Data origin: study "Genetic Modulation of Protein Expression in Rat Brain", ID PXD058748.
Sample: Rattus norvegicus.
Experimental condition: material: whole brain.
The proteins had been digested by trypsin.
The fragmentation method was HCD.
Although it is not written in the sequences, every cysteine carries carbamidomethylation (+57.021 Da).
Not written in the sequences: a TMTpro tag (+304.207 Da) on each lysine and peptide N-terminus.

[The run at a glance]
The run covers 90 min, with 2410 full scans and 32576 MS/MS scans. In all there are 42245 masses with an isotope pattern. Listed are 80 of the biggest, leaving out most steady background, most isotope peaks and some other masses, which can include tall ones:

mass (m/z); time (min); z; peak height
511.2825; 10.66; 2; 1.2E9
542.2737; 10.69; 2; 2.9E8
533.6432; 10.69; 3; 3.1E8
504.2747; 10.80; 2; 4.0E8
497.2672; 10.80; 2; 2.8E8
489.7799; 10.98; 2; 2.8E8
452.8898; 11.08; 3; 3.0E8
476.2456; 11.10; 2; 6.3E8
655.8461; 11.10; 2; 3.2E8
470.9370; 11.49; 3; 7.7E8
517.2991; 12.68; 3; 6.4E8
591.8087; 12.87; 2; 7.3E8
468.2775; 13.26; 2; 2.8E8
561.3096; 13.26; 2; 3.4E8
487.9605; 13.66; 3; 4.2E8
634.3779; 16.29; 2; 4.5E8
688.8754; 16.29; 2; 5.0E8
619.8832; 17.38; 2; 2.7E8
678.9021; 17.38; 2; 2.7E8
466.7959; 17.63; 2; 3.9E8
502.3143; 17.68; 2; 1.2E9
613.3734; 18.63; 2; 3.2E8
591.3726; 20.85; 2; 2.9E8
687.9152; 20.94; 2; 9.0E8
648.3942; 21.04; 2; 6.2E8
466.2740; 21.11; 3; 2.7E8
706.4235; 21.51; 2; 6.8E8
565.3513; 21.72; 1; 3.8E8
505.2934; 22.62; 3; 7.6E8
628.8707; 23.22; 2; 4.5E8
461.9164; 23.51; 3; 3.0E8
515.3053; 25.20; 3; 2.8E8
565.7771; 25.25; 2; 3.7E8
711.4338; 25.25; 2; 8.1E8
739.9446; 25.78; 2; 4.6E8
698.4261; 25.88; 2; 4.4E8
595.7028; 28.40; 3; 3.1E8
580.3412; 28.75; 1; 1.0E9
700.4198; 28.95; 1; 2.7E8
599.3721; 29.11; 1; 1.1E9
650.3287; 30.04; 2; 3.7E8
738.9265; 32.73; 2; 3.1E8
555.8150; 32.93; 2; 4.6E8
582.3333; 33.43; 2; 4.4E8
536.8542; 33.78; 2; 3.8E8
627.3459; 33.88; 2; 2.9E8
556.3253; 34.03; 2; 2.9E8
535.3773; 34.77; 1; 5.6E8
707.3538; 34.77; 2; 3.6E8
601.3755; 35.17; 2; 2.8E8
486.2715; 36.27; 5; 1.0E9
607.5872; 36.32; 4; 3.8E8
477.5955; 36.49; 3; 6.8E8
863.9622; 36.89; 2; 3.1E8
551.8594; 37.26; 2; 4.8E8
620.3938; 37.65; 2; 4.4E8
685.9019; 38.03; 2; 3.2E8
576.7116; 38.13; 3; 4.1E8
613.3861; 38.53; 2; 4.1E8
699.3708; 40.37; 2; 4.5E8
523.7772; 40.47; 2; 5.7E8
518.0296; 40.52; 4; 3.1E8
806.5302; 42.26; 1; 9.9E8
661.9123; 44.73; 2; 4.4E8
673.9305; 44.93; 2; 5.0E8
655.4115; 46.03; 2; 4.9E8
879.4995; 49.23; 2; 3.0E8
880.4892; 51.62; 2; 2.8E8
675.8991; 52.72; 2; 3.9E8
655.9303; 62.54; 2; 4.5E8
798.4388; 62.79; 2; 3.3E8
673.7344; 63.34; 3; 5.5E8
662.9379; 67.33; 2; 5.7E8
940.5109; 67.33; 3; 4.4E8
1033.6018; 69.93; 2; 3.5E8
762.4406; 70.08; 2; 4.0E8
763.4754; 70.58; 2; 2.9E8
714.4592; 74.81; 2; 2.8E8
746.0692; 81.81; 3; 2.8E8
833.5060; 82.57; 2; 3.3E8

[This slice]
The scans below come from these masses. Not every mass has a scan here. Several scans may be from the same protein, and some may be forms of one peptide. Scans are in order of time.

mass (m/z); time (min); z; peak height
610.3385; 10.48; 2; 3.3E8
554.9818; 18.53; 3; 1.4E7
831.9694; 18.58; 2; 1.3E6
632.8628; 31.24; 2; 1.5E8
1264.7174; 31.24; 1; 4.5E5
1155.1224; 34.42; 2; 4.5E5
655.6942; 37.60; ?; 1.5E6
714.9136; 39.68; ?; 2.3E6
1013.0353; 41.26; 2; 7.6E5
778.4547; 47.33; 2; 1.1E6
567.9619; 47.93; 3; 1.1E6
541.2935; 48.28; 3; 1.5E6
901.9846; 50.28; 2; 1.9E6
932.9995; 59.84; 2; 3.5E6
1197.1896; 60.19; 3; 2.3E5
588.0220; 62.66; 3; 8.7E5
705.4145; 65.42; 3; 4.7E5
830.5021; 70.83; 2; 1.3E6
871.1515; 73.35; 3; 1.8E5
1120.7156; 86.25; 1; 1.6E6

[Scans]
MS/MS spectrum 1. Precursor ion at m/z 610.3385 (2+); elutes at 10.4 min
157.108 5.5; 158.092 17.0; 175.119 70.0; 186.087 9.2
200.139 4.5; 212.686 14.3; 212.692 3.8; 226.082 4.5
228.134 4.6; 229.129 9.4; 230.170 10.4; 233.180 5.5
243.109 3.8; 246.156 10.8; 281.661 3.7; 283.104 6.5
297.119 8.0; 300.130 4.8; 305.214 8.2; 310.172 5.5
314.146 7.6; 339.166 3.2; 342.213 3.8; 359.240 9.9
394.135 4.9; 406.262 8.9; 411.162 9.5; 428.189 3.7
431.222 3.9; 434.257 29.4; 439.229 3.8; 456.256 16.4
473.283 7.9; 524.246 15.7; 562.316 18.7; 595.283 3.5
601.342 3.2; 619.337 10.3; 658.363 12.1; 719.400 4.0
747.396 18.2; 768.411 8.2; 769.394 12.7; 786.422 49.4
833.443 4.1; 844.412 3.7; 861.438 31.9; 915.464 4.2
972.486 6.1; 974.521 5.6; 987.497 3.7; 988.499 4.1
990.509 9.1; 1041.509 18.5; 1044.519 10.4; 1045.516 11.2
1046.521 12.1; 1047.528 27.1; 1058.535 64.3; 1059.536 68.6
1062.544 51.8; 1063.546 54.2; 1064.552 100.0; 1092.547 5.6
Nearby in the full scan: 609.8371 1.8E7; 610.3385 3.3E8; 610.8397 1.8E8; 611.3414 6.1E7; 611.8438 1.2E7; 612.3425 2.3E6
Explained peaks: 175.119 [y(1) +R]; 246.156 [y(2) +A]; 359.240 [y(3) +L]; 473.283 [y(4) +N]; 601.342 [y(5) +Q]; 658.363 [y(6) +G]; 786.422 [y(7) +Q]; 434.257 [b(1) +E]; 562.316 [b(2) +Q]; 619.337 [b(3) +G]; 747.396 [b(4) +Q]; 861.438 [b(5) +N]; 974.521 [b(6) +L]; 157.108 [y(1)-H2O]; 158.092 [y(1)-NH3]; 229.129 [y(2)-NH3]; 342.213 [y(3)-NH3]; 456.256 [y(4)-NH3]; 769.394 [y(7)-NH3]; 844.412 [b(5)-NH3]; 406.262 [a(1)]; 719.400 [a(4)]; 833.443 [a(5)]; 300.130 [internal GQN]; 314.146 [internal QGQ]; 428.189 [internal QGQN]; 305.214 [intact tag]
Suggested sequence: EQGQNLAR
ID confidence: firm, 99%
From: Ras-related protein Rap-1A (Rap1a, P62836) (or a close relative)

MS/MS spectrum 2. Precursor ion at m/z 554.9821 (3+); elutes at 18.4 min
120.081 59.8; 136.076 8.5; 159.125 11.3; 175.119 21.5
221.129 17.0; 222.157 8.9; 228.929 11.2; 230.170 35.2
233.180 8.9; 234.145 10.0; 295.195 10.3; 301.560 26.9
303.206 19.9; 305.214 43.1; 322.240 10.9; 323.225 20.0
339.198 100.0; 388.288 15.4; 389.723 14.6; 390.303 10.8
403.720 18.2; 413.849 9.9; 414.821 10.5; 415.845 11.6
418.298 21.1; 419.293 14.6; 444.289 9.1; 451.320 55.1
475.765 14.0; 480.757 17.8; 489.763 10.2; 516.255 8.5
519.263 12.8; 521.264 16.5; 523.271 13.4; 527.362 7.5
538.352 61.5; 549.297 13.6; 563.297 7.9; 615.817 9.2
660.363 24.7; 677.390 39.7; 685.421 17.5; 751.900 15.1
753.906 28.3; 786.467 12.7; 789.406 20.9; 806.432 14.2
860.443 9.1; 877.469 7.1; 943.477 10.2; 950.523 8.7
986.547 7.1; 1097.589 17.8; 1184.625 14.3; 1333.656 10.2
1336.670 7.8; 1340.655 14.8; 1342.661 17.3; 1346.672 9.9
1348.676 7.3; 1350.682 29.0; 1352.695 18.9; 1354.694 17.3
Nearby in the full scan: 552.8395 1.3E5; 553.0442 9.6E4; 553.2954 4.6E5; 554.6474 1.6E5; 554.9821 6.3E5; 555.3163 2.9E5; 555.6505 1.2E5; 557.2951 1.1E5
Explained peaks: 451.320 [y(1) +K]; 538.352 [y(2) +S]; 685.421 [y(3) +F]; 786.467 [y(4) +T]; 986.547 [y(6) +EA]; 677.390 [b(3) +RTD]; 339.198 [b(3)++]; 806.432 [b(4) +E]; 403.720 [b(4)++]; 877.469 [b(5) +A]; 489.763 [b(6)++ +T]; 563.297 [b(7)++ +F]; 660.363 [b(3)-NH3]; 789.406 [b(4)-NH3]; 860.443 [b(5)-NH3]; 480.757 [b(6)-H2O++]; 120.081 [imm F]; 305.214 [intact tag]
Suggested sequence: RTDEATFSK
ID confidence: firm, 99%
From: Acylglycerol kinase, mitochondrial (Agk, D3Z9L0)

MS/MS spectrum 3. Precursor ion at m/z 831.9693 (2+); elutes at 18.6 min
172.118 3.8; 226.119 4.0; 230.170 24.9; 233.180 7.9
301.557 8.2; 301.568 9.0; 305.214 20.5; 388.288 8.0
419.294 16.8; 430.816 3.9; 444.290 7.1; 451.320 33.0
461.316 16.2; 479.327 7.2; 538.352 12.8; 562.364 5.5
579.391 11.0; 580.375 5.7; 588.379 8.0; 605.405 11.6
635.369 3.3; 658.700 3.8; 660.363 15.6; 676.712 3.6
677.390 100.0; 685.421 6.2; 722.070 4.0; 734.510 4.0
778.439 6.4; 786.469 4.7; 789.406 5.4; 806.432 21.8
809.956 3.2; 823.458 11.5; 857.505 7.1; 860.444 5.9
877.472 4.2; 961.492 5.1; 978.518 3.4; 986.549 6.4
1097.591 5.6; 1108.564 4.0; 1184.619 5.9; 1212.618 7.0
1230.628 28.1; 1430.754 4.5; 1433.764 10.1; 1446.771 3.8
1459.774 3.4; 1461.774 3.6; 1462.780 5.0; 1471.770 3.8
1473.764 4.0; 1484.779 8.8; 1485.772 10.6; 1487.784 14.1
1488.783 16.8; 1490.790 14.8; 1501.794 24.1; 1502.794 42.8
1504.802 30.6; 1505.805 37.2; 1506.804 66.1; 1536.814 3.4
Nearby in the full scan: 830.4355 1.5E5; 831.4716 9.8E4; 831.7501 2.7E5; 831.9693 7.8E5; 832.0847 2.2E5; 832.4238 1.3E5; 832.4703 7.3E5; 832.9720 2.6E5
The same neutral mass as scan 2, at another charge and at about the same time. Recurring here: that scan's b(3), b(4), b(5), y(1), y(2), y(3), y(4) and y(6).
Explained peaks: 451.320 [y(1) +K]; 538.352 [y(2) +S]; 685.421 [y(3) +F]; 786.469 [y(4) +T]; 857.505 [y(5) +A]; 986.549 [y(6) +E]; 461.316 [b(1) +R]; 562.364 [b(2) +T]; 677.390 [b(3) +D]; 806.432 [b(4) +E]; 877.472 [b(5) +A]; 978.518 [b(6) +T]; 1212.618 [b(8) +FS]; 1184.619 [y(8)-H2O]; 660.363 [b(3)-NH3]; 789.406 [b(4)-NH3]; 860.444 [b(5)-NH3]; 961.492 [b(6)-NH3]; 1108.564 [b(7)-NH3]; 778.439 [a(4)]; 823.458 [p-NH3++]; 305.214 [intact tag]
Suggested sequence: RTDEATFSK
ID confidence: firm, 99%
From: Acylglycerol kinase, mitochondrial (Agk, D3Z9L0)

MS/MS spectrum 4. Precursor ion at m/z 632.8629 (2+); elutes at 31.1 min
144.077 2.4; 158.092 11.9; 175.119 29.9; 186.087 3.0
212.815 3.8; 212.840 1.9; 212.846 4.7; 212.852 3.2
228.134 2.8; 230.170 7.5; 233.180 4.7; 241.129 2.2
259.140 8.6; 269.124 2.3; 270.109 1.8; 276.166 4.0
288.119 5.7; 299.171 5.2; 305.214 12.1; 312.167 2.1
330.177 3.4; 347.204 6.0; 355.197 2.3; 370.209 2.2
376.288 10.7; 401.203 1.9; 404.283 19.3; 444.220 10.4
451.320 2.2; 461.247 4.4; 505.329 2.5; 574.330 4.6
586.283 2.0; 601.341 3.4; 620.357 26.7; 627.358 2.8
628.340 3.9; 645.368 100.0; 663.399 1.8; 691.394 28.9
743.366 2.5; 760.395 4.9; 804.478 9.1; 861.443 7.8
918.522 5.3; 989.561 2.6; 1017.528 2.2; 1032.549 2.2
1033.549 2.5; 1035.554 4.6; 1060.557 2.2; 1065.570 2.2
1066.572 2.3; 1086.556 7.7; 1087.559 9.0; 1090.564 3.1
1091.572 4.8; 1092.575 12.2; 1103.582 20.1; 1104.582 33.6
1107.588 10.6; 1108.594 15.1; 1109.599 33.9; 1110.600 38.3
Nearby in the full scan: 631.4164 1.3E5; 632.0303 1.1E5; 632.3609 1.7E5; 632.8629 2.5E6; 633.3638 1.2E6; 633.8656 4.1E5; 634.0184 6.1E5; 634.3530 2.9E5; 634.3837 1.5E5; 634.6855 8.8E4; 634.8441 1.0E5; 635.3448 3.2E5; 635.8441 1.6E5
Explained peaks: 175.119 [y(1) +R]; 276.166 [y(2) +T]; 347.204 [y(3) +A]; 461.247 [y(4) +N]; 574.330 [y(5) +L]; 645.368 [y(6) +A]; 760.395 [y(7) +D]; 861.443 [y(8) +T]; 404.283 [b(1) +V]; 505.329 [b(2) +T]; 620.357 [b(3) +D]; 691.394 [b(4) +A]; 804.478 [b(5) +L]; 918.522 [b(6) +N]; 989.561 [b(7) +A]; 158.092 [y(1)-NH3]; 259.140 [y(2)-NH3]; 330.177 [y(3)-NH3]; 444.220 [y(4)-NH3]; 627.358 [y(6)-H2O]; 628.340 [y(6)-NH3]; 743.366 [y(7)-NH3]; 376.288 [a(1)]; 663.399 [a(4)]; 186.087 [internal NA]; 228.134 [internal LN]; 270.109 [internal TDA-H2O]; 288.119 [internal TDA]; 299.171 [internal ALN]; 370.209 [internal ALNA]; 401.203 [internal TDAL]; 305.214 [intact tag]
Suggested sequence: VTDALNATR
ID confidence: firm, 99%
From: 60 kDa heat shock protein, mitochondrial (Hspd1, P63039)

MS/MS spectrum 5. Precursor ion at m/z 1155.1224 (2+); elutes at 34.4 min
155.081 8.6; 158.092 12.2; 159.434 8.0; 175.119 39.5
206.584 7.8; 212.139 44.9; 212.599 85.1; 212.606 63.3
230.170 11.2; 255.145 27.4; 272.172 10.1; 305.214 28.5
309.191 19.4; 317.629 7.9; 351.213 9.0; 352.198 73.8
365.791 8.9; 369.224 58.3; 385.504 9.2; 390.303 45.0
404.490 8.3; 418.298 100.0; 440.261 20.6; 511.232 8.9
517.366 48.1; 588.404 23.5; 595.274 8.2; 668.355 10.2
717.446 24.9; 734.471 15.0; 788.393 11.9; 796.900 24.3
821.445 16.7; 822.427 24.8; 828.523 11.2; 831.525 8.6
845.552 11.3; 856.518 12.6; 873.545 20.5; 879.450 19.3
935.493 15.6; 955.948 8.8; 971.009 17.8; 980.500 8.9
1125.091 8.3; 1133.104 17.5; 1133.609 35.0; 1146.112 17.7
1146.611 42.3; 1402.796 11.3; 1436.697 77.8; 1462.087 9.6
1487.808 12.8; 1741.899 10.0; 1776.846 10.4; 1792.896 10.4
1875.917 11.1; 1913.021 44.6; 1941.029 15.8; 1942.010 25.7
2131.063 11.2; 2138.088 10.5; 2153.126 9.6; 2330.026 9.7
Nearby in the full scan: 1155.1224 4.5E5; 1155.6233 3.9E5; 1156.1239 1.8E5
Explained peaks: 175.119 [y(1) +R]; 272.172 [y(2) +P]; 369.224 [y(3) +P]; 440.261 [y(4) +A]; 668.355 [y(6) +PM]; 822.427 [y(8) +PG]; 879.450 [y(9) +G]; 980.500 [y(10) +T]; 1436.697 [y(15)]; 796.900 [y(16)++ +R]; 418.298 [b(1) +I]; 517.366 [b(2) +V]; 588.404 [b(3) +A]; 717.446 [b(4) +E]; 873.545 [b(5) +R]; 1487.808 [b(12)]; 821.445 [b(14)++ +PG]; 935.493 [b(16)++ +PM]; 1941.029 [b(17) +A]; 971.009 [b(17)++]; 158.092 [y(1)-NH3]; 255.145 [y(2)-NH3]; 351.213 [y(3)-H2O]; 352.198 [y(3)-NH3]; 788.393 [y(16)-NH3++]; 856.518 [b(5)-NH3]; 390.303 [a(1)]; 845.552 [a(5)]; 1913.021 [a(17)]; 1146.112 [p-H2O++]; 1146.611 [p-NH3++]; 155.081 [internal PG]; 305.214 [intact tag]
Suggested sequence: IVAERPGTNSTGPGPMAPPR
ID confidence: firm, 99%
From: Transcription intermediary factor 1-beta (Trim28, O08629)

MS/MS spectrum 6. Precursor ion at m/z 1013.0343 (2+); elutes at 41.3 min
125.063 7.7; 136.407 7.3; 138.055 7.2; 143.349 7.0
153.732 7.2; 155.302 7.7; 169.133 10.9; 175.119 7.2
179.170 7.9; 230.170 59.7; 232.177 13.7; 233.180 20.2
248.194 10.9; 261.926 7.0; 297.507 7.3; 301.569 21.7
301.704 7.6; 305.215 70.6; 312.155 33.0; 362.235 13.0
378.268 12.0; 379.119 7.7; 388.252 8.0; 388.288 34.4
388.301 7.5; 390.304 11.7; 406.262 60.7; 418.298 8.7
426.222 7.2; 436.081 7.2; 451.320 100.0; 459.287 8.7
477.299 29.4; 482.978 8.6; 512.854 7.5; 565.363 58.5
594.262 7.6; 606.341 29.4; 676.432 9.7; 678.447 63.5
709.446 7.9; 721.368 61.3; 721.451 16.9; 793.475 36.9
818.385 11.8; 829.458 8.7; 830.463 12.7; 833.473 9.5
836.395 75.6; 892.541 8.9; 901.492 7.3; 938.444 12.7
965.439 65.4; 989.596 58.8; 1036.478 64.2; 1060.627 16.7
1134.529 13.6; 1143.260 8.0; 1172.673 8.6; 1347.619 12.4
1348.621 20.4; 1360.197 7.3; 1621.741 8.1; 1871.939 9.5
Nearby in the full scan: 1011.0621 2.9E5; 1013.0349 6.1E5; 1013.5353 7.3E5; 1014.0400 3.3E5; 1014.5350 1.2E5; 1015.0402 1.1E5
Explained peaks: 451.320 [y(1) +K]; 565.363 [y(2) +N]; 678.447 [y(3) +L]; 793.475 [y(4) +D]; 892.541 [y(5) +V]; 989.596 [y(6) +P]; 1060.627 [y(7) +A]; 406.262 [b(1) +T]; 477.299 [b(2) +A]; 606.341 [b(3) +E]; 721.368 [b(4) +D]; 836.395 [b(5) +D]; 965.439 [b(6) +E]; 1036.478 [b(7) +A]; 1347.619 [b(10) +PVD]; 459.287 [b(2)-H2O]; 818.385 [b(5)-H2O]; 378.268 [a(1)]; 312.155 [internal PVD]; 305.215 [intact tag]; 1348.621 [b(10) M+1]
Suggested sequence: TAEDDEAPVDLNK
ID confidence: firm, 99%
From: Phosphatidylinositol 4-phosphate 3-kinase C2 domain-containing subunit alpha (Pik3c2a, D3ZTF6)

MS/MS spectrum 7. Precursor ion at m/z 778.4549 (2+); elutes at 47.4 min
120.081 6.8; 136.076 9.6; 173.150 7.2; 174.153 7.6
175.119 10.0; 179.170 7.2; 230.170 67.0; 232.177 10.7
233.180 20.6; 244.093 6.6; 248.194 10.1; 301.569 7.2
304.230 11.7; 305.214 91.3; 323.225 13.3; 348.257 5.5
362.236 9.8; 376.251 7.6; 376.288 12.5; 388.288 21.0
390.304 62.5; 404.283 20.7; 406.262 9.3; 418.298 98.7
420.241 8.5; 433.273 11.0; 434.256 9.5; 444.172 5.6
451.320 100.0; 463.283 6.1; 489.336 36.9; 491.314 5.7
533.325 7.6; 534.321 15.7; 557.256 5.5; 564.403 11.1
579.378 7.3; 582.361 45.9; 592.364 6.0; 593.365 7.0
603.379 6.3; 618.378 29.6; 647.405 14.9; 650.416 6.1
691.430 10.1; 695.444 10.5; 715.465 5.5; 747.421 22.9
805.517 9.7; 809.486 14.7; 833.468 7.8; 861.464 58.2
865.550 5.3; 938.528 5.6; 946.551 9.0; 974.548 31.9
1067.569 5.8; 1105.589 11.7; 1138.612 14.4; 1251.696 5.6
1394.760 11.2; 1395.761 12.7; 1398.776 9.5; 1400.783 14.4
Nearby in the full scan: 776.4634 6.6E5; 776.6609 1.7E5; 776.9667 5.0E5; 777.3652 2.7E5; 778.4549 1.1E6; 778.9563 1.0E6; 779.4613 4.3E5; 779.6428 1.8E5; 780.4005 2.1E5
Explained peaks: 451.320 [y(1) +K]; 582.361 [y(2) +M]; 695.444 [y(3) +I]; 809.486 [y(4) +N]; 938.528 [y(5) +E]; 1067.569 [y(6) +E]; 1138.612 [y(7) +A]; 418.298 [b(1) +I]; 489.336 [b(2) +A]; 618.378 [b(3) +E]; 747.421 [b(4) +E]; 861.464 [b(5) +N]; 974.548 [b(6) +I]; 1105.589 [b(7) +M]; 390.304 [a(1)]; 833.468 [a(5)]; 946.551 [a(6)]; 244.093 [internal EN]; 444.172 [internal AEEN]; 305.214 [intact tag]
Suggested sequence: IAEENIMK
ID confidence: good, 95%
From: Similar to XAP-5 protein (Predicted), isoform CRA_a (Fam50a, A6KRQ9)

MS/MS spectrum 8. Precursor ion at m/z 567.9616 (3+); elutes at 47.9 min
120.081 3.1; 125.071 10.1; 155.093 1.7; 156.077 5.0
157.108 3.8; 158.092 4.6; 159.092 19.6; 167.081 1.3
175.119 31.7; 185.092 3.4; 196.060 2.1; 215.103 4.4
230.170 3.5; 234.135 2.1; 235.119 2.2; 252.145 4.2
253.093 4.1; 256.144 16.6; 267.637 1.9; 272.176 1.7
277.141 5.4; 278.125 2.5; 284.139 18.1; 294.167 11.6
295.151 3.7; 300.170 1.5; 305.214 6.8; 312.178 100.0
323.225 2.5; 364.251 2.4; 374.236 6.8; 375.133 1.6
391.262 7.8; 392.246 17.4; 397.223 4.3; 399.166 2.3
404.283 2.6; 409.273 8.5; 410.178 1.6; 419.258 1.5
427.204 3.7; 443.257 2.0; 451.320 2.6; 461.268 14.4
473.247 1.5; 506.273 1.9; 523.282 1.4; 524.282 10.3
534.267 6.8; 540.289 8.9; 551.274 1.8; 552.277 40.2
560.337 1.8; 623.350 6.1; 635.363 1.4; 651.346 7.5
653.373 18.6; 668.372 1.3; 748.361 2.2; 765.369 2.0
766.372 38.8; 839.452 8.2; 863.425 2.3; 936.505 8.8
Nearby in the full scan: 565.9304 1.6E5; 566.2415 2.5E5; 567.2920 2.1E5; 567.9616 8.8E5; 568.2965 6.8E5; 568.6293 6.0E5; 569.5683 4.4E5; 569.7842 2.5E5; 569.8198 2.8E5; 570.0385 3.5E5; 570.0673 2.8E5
Explained peaks: 175.119 [y(1) +R]; 312.178 [y(2) +H]; 427.204 [y(3) +D]; 540.289 [y(4) +L]; 653.373 [y(5) +L]; 839.452 [y(6) +W]; 936.505 [y(7) +P]; 392.246 [b(1) +S]; 552.277 [b(2) +C]; 651.346 [b(3) +V]; 766.372 [b(4) +D]; 863.425 [b(5) +P]; 157.108 [y(1)-H2O]; 158.092 [y(1)-NH3]; 294.167 [y(2)-H2O]; 295.151 [y(2)-NH3]; 410.178 [y(3)-NH3]; 635.363 [y(5)-H2O]; 534.267 [b(2)-H2O]; 748.361 [b(4)-H2O]; 364.251 [a(1)]; 524.282 [a(2)]; 623.350 [a(3)]; 215.103 [internal VD]; 253.093 [internal DH]; 256.144 [internal PW-CO]; 272.176 [internal WL-CO]; 284.139 [internal PW]; 300.170 [internal WL]; 375.133 [internal CVD]; 397.223 [internal PWL]; 399.166 [internal DPW]; 159.092 [imm W]; 305.214 [intact tag]
Suggested sequence: SCVDPWLLDHR
ID confidence: firm, 99%
From: RING finger protein 150 (Rnf150, D3ZV56)

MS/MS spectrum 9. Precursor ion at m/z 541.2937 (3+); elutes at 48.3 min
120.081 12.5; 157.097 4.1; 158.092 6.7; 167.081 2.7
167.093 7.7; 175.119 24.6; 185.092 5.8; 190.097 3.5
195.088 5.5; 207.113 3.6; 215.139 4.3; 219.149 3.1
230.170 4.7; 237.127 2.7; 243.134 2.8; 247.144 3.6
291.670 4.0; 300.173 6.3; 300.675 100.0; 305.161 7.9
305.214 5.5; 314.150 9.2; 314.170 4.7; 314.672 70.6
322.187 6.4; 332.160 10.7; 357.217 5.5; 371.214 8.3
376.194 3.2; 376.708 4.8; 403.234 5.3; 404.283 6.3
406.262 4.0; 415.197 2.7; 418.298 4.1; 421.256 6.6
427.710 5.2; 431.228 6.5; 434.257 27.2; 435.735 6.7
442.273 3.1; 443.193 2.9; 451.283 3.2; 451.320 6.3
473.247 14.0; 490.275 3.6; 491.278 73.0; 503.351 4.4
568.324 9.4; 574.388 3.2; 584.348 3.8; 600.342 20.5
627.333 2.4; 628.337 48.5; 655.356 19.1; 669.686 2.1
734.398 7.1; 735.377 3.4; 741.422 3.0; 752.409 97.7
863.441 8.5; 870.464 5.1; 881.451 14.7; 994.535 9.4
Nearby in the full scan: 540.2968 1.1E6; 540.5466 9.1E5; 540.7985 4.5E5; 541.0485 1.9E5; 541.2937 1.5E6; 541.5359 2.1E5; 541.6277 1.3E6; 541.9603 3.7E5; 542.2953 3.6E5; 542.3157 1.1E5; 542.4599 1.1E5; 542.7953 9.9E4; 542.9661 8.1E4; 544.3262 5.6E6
Explained peaks: 175.119 [y(1) +R]; 322.187 [y(2) +F]; 421.256 [y(3) +V]; 568.324 [y(4) +F]; 655.356 [y(5) +S]; 752.409 [y(6) +P]; 376.708 [y(6)++]; 881.451 [y(7) +E]; 994.535 [y(8) +L]; 434.257 [b(1) +E]; 491.278 [b(2) +G]; 628.337 [b(3) +H]; 314.672 [b(3)++]; 741.422 [b(4) +L]; 371.214 [b(4)++]; 870.464 [b(5) +E]; 435.735 [b(5)++]; 158.092 [y(1)-NH3]; 305.161 [y(2)-NH3]; 734.398 [y(6)-H2O]; 735.377 [y(6)-NH3]; 863.441 [y(7)-H2O]; 406.262 [a(1)]; 600.342 [a(3)]; 157.097 [internal PS-CO]; 167.081 [internal PS-H2O]; 167.093 [internal GH-CO]; 185.092 [internal PS]; 195.088 [internal GH]; 215.139 [internal LE-CO]; 219.149 [internal FV-CO]; 243.134 [internal LE]; 247.144 [internal FV]; 314.150 [internal PSF-H2O]; 332.160 [internal PSF]; 431.228 [internal PSFV]; 120.081 [imm F]; 305.214 [intact tag]
Suggested sequence: EGHLEPSFVFR
ID confidence: firm, 99%
From: Phosphatidylinositol 4-phosphate 3-kinase C2 domain-containing subunit alpha (Pik3c2a, D3ZTF6)

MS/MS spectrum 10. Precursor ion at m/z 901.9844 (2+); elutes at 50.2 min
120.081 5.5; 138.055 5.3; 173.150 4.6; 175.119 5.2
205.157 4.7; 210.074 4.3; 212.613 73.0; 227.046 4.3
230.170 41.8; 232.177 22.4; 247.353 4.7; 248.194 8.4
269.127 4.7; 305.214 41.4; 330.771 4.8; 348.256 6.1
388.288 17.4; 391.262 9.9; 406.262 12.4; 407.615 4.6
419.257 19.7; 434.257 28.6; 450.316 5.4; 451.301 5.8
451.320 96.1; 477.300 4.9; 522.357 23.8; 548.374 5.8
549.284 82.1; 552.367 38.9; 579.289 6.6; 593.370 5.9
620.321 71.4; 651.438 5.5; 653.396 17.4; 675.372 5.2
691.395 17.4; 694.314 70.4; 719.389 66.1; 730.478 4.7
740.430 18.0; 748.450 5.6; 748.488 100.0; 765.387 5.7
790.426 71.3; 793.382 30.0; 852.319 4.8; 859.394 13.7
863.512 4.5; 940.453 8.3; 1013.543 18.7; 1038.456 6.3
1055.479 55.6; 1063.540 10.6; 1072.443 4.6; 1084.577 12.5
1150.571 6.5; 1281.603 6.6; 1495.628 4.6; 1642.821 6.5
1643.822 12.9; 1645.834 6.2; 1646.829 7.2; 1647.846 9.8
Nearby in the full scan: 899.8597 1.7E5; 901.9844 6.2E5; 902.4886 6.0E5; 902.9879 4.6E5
Explained peaks: 451.320 [y(1) +K]; 522.357 [y(2) +A]; 653.396 [y(3) +M]; 740.430 [y(4) +S]; 1013.543 [y(6) +LC]; 1084.577 [y(7) +A]; 434.257 [b(1) +E]; 549.284 [b(2) +D]; 620.321 [b(3) +A]; 719.389 [b(4) +V]; 790.426 [b(5) +A]; 1063.540 [b(7) +LC]; 1150.571 [b(8) +S]; 1281.603 [b(9) +M]; 406.262 [a(1)]; 691.395 [a(4)]; 305.214 [intact tag]
Suggested sequence: EDAVALCSMAK
ID confidence: firm, 99%
From: Isobutyryl-CoA dehydrogenase, mitochondrial (Acad8, A0A8I5ZQL5)

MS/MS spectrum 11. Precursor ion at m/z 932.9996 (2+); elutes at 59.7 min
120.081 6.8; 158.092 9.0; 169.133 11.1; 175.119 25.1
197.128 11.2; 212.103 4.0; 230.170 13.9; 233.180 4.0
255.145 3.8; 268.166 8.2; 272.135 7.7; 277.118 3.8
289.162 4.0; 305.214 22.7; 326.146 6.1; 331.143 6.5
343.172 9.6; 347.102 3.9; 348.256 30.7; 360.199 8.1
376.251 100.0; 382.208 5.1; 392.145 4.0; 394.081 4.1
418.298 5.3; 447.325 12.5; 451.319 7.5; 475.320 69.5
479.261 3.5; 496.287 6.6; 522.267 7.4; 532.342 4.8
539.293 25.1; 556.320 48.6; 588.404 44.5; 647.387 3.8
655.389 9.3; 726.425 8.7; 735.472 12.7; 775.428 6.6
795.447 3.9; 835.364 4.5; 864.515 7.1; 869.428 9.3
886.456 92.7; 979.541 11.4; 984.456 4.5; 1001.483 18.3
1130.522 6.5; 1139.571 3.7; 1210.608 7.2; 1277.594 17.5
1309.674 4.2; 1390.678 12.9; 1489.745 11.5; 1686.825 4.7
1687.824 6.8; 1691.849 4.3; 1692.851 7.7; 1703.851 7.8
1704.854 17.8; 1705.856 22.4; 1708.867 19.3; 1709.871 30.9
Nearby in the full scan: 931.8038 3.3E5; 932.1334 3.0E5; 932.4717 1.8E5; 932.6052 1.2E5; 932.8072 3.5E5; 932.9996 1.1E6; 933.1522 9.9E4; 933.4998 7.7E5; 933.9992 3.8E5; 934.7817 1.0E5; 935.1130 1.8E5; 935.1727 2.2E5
Explained peaks: 175.119 [y(1) +R]; 289.162 [y(2) +N]; 360.199 [y(3) +A]; 556.320 [y(5) +PV]; 655.389 [y(6) +V]; 726.425 [y(7) +A]; 886.456 [y(8) +C]; 1001.483 [y(9) +D]; 1130.522 [y(10) +E]; 1277.594 [y(11) +F]; 1390.678 [y(12) +I]; 1489.745 [y(13) +V]; 376.251 [b(1) +A]; 475.320 [b(2) +V]; 588.404 [b(3) +I]; 735.472 [b(4) +F]; 864.515 [b(5) +E]; 979.541 [b(6) +D]; 1139.571 [b(7) +C]; 1210.608 [b(8) +A]; 1309.674 [b(9) +V]; 158.092 [y(1)-NH3]; 272.135 [y(2)-NH3]; 343.172 [y(3)-NH3]; 539.293 [y(5)-NH3]; 869.428 [y(8)-NH3]; 984.456 [y(9)-NH3]; 348.256 [a(1)]; 447.325 [a(2)]; 169.133 [internal VP-CO]; 197.128 [internal VP]; 268.166 [internal AVP]; 277.118 [internal FE]; 331.143 [internal CAV]; 347.102 [internal DCA]; 382.208 [internal PVAN]; 392.145 [internal FED]; 120.081 [imm F]; 305.214 [intact tag]
Suggested sequence: AVIFEDCAVPVANR
ID confidence: firm, 99%
From: Isobutyryl-CoA dehydrogenase, mitochondrial (Acad8, A0A8I5ZQL5)

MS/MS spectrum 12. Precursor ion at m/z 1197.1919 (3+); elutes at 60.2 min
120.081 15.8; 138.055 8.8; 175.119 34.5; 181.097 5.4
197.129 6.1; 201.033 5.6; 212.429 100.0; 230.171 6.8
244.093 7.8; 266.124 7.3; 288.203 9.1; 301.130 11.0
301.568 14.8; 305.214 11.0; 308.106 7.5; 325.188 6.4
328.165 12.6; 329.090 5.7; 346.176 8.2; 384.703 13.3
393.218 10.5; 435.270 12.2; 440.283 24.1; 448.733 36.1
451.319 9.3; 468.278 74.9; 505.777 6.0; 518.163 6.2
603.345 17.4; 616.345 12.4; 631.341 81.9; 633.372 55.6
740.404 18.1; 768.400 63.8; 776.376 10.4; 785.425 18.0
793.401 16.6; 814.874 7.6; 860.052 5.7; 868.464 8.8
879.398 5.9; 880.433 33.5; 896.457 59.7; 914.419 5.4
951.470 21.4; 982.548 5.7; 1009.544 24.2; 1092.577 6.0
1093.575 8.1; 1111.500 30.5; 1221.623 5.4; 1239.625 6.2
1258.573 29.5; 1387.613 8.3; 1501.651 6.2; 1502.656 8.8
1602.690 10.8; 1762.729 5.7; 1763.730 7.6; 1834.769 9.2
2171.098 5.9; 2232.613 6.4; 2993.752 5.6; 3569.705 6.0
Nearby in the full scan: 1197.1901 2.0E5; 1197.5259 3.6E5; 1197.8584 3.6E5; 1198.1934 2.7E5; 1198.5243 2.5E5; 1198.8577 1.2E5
Explained peaks: 175.119 [y(1) +R]; 288.203 [y(2) +L]; 435.270 [y(3) +F]; 633.372 [y(5) +PT]; 793.401 [y(6) +C]; 880.433 [y(7) +S]; 951.470 [y(8) +A]; 1111.500 [y(9) +C]; 1258.573 [y(10) +F]; 1387.613 [y(11) +E]; 1501.651 [y(12) +N]; 1602.690 [y(13) +T]; 1762.729 [y(14) +C]; 468.278 [b(1) +Y]; 631.341 [b(2) +Y]; 768.400 [b(3) +H]; 384.703 [b(3)++]; 896.457 [b(4) +Q]; 448.733 [b(4)++]; 1009.544 [b(5) +L]; 1239.625 [b(7) +TE]; 914.419 [b(13)++]; 616.345 [y(5)-NH3]; 776.376 [y(6)-NH3]; 1092.577 [b(6)-H2O]; 1221.623 [b(7)-H2O]; 440.283 [a(1)]; 603.345 [a(2)]; 740.404 [a(3)]; 868.464 [a(4)]; 244.093 [internal NE]; 266.124 [internal HQ]; 301.130 [internal YH]; 308.106 [internal FC]; 328.165 [internal PTF-H2O]; 346.176 [internal PTF]; 120.081 [imm F]; 305.214 [intact tag]; 1093.575 [b(6)-H2O M+1]; 1502.656 [y(12) M+1]; 1763.730 [y(14) M+1]
Suggested sequence: YYHQLTEGCGNEACTNEFCASCPTFLR
ID confidence: firm, 99%
From: Ubiquitin-protein ligase E3A (Ube3a, A0ABK0L068)

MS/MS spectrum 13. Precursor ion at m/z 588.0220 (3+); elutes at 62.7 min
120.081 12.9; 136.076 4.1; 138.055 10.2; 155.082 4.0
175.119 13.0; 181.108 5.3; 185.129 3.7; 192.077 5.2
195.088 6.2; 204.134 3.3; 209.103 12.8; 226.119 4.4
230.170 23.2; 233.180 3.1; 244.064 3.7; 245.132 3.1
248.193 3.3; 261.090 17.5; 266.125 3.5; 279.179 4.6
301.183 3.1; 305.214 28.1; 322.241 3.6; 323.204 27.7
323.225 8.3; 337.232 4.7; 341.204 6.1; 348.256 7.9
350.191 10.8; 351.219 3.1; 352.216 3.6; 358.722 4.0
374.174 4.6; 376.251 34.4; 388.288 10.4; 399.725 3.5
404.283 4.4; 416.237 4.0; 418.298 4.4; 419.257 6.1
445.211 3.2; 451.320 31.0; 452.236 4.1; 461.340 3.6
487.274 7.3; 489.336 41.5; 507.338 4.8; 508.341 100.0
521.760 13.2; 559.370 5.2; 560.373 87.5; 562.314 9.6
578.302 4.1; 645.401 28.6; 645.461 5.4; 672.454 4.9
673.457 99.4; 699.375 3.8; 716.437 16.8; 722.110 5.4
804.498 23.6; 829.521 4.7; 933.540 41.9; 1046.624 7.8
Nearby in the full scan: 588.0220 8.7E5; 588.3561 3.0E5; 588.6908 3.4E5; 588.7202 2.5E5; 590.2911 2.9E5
Explained peaks: 451.320 [y(1) +K]; 508.341 [y(2) +G]; 645.401 [y(3) +H]; 323.204 [y(3)++]; 716.437 [y(4) +A]; 358.722 [y(4)++]; 829.521 [y(5) +I]; 376.251 [b(1) +A]; 489.336 [b(2) +I]; 560.373 [b(3) +A]; 673.457 [b(4) +I]; 804.498 [b(5) +M]; 933.540 [b(6) +E]; 1046.624 [b(7) +I]; 348.256 [a(1)]; 461.340 [a(2)]; 645.461 [a(4)]; 181.108 [internal AH-CO]; 185.129 [internal IA]; 195.088 [internal HG]; 209.103 [internal AH]; 245.132 [internal IM]; 261.090 [internal ME]; 266.125 [internal AHG]; 374.174 [internal IME]; 445.211 [internal AIME]; 305.214 [intact tag]
Suggested sequence: AIAIMEIAHGK
ID confidence: firm, 99%
From: N-lysine methyltransferase SMYD2 (Smyd2, Q7M6Z3)

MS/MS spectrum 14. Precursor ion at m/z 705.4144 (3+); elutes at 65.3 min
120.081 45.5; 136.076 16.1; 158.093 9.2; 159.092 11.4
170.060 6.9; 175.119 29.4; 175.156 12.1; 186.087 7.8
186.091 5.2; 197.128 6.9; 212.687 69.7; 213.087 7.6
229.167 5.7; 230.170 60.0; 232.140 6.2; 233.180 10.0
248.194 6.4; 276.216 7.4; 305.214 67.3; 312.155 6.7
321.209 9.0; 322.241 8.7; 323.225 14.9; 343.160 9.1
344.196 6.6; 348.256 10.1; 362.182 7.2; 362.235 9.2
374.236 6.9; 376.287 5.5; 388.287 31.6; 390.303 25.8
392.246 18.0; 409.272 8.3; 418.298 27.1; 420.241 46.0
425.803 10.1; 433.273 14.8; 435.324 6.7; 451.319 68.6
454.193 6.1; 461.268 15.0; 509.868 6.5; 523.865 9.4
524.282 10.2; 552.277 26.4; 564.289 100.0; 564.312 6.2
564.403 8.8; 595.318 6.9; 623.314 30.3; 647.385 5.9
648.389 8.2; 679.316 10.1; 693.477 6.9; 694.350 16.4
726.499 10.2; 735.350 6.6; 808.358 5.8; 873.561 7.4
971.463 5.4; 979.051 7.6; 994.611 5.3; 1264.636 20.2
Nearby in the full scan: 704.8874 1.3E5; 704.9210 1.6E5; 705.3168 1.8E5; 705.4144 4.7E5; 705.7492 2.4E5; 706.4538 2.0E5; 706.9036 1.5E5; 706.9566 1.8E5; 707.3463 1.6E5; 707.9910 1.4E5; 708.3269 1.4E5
Explained peaks: 175.119 [y(1) +R]; 232.140 [y(2) +G]; 564.289 [y(5) +ANF]; 679.316 [y(6) +D]; 808.358 [y(7) +E]; 1264.636 [y(11)]; 418.298 [b(1) +I]; 425.803 [b(2)++ +K]; 523.865 [b(4)++ +PV]; 158.093 [y(1)-NH3]; 362.182 [y(3)-NH3]; 390.303 [a(1)]; 344.196 [internal PVF]; 120.081 [imm F]; 305.214 [intact tag]
Suggested sequence: IKPVFIEDANFGR
ID confidence: firm, 99%
From: Voltage-dependent calcium channel subunit alpha-2/delta-1 (Cacna2d1, P54290)

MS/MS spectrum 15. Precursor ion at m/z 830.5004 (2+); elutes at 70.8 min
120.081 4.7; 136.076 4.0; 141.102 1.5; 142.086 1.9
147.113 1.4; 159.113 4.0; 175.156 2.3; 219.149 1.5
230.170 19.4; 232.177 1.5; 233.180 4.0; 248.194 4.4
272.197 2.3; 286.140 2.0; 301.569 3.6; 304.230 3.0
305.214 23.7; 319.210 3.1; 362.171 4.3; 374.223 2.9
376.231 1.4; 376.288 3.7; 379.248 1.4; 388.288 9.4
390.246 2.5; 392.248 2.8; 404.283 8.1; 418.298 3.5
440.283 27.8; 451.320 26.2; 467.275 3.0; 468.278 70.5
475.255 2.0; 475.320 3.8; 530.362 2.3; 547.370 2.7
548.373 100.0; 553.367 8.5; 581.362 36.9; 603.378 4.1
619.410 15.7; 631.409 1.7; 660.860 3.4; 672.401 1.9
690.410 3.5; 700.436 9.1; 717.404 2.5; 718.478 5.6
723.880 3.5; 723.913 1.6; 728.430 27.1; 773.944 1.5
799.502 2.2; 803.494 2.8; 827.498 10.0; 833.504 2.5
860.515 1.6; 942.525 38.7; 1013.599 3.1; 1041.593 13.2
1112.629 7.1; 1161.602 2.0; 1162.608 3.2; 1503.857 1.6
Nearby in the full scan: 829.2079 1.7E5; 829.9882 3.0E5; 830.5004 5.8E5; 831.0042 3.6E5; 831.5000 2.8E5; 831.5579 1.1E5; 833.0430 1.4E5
Explained peaks: 451.320 [y(1) +K]; 548.373 [y(2) +P]; 619.410 [y(3) +A]; 718.478 [y(4) +V]; 833.504 [y(5) +D]; 468.278 [b(1) +Y]; 581.362 [b(2) +I]; 728.430 [b(3) +F]; 827.498 [b(4) +V]; 942.525 [b(5) +D]; 1041.593 [b(6) +V]; 1112.629 [b(7) +A]; 530.362 [y(2)-H2O]; 440.283 [a(1)]; 553.367 [a(2)]; 700.436 [a(3)]; 799.502 [a(4)]; 1013.599 [a(6)]; 286.140 [internal DVA]; 362.171 [internal FVD]; 475.255 [internal IFVD]; 120.081 [imm F]; 136.076 [imm Y]; 305.214 [intact tag]
Suggested sequence: YIFVDVAPK
ID confidence: firm, 99%
From: Mitochondrial import inner membrane translocase subunit Tim21 (Timm21, Q5U2X7)

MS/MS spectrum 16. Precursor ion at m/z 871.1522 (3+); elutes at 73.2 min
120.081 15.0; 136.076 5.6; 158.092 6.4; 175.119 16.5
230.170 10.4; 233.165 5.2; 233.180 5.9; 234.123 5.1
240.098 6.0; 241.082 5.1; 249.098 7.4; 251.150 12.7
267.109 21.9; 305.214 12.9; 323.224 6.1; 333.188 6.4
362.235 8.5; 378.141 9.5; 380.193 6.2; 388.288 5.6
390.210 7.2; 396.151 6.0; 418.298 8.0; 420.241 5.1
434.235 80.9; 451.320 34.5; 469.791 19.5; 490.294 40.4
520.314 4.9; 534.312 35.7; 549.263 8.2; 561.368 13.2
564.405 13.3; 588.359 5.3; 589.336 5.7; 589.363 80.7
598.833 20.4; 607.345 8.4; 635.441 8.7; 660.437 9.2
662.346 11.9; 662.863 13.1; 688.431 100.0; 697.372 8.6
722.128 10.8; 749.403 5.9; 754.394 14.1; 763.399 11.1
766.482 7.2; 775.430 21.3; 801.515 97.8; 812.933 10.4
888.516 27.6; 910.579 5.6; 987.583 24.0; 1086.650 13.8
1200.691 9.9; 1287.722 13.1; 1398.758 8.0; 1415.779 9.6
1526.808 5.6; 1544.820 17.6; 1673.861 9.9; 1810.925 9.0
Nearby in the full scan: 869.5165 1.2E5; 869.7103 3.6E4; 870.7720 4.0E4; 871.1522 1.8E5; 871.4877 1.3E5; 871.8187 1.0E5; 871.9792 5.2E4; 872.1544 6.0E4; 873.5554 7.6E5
Explained peaks: 175.119 [y(1) +R]; 333.188 [y(3) +TG]; 434.235 [y(4) +T]; 549.263 [y(5) +D]; 662.346 [y(6) +L]; 775.430 [y(7) +L]; 888.516 [y(8) +L]; 987.583 [y(9) +V]; 1086.650 [y(10) +V]; 1200.691 [y(11) +N]; 1287.722 [y(12) +S]; 1415.779 [y(13) +Q]; 1544.820 [y(14) +E]; 1673.861 [y(15) +E]; 1810.925 [y(16) +H]; 362.235 [b(1) +G]; 490.294 [b(2) +Q]; 589.363 [b(3) +V]; 688.431 [b(4) +V]; 801.515 [b(5) +L]; 469.791 [b(6)++ +H]; 534.312 [b(7)++ +E]; 598.833 [b(8)++ +E]; 662.863 [b(9)++ +Q]; 763.399 [b(11)++ +SN]; 812.933 [b(12)++ +V]; 158.092 [y(1)-NH3]; 1398.758 [y(13)-NH3]; 1526.808 [y(14)-H2O]; 697.372 [b(10)-H2O++]; 754.394 [b(11)-H2O++]; 561.368 [a(3)]; 660.437 [a(4)]; 249.098 [internal HE-H2O]; 251.150 [internal LH]; 267.109 [internal HE]; 378.141 [internal HEE-H2O]; 380.193 [internal LHE]; 396.151 [internal HEE]; 305.214 [intact tag]
Suggested sequence: GQVVLHEEQSNVVLLLDTTGR
ID confidence: firm, 99%
From: von Willebrand factor A domain-containing protein 8 (Vwa8, A0A0G2K3W1)

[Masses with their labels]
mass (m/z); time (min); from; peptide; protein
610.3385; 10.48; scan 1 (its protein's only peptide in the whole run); EQGQNLAR; Rap1a (or a close relative) (rests on one peptide)
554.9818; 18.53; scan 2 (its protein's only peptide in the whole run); RTDEATFSK; Agk (rests on one peptide)
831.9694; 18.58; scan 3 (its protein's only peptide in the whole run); RTDEATFSK; Agk (rests on one peptide)
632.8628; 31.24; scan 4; VTDALNATR; Hspd1
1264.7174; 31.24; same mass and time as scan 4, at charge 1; VTDALNATR; Hspd1
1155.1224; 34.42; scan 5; IVAERPGTNSTGPGPMAPPR; Trim28
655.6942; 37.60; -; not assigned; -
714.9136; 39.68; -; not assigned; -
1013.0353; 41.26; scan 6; TAEDDEAPVDLNK; Pik3c2a
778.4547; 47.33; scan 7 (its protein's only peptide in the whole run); IAEENIMK; Fam50a (rests on one peptide)
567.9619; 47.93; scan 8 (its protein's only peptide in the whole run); SCVDPWLLDHR; Rnf150 (rests on one peptide)
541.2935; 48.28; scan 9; EGHLEPSFVFR; Pik3c2a
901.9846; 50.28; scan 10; EDAVALCSMAK; Acad8
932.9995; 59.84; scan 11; AVIFEDCAVPVANR; Acad8
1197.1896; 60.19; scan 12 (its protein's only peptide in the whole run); YYHQLTEGCGNEACTNEFCASCPTFLR; Ube3a (rests on one peptide)
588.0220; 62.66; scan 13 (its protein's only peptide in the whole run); AIAIMEIAHGK; Smyd2 (rests on one peptide)
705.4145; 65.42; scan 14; IKPVFIEDANFGR; Cacna2d1
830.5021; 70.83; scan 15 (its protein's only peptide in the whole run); YIFVDVAPK; Timm21 (rests on one peptide)
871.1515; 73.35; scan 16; GQVVLHEEQSNVVLLLDTTGR; Vwa8
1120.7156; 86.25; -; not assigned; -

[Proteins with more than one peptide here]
- Scans 6 and 9: 2 peptides of Phosphatidylinositol 4-phosphate 3-kinase C2 domain-containing subunit alpha (Pik3c2a, D3ZTF6). These scans cover residues 522-534 and 1452-1462 of its 1687 residues.
- Scans 10 and 11: 2 peptides of Isobutyryl-CoA dehydrogenase, mitochondrial (Acad8, A0A8I5ZQL5). These scans cover residues 243-256 and 343-353 of its 413 residues.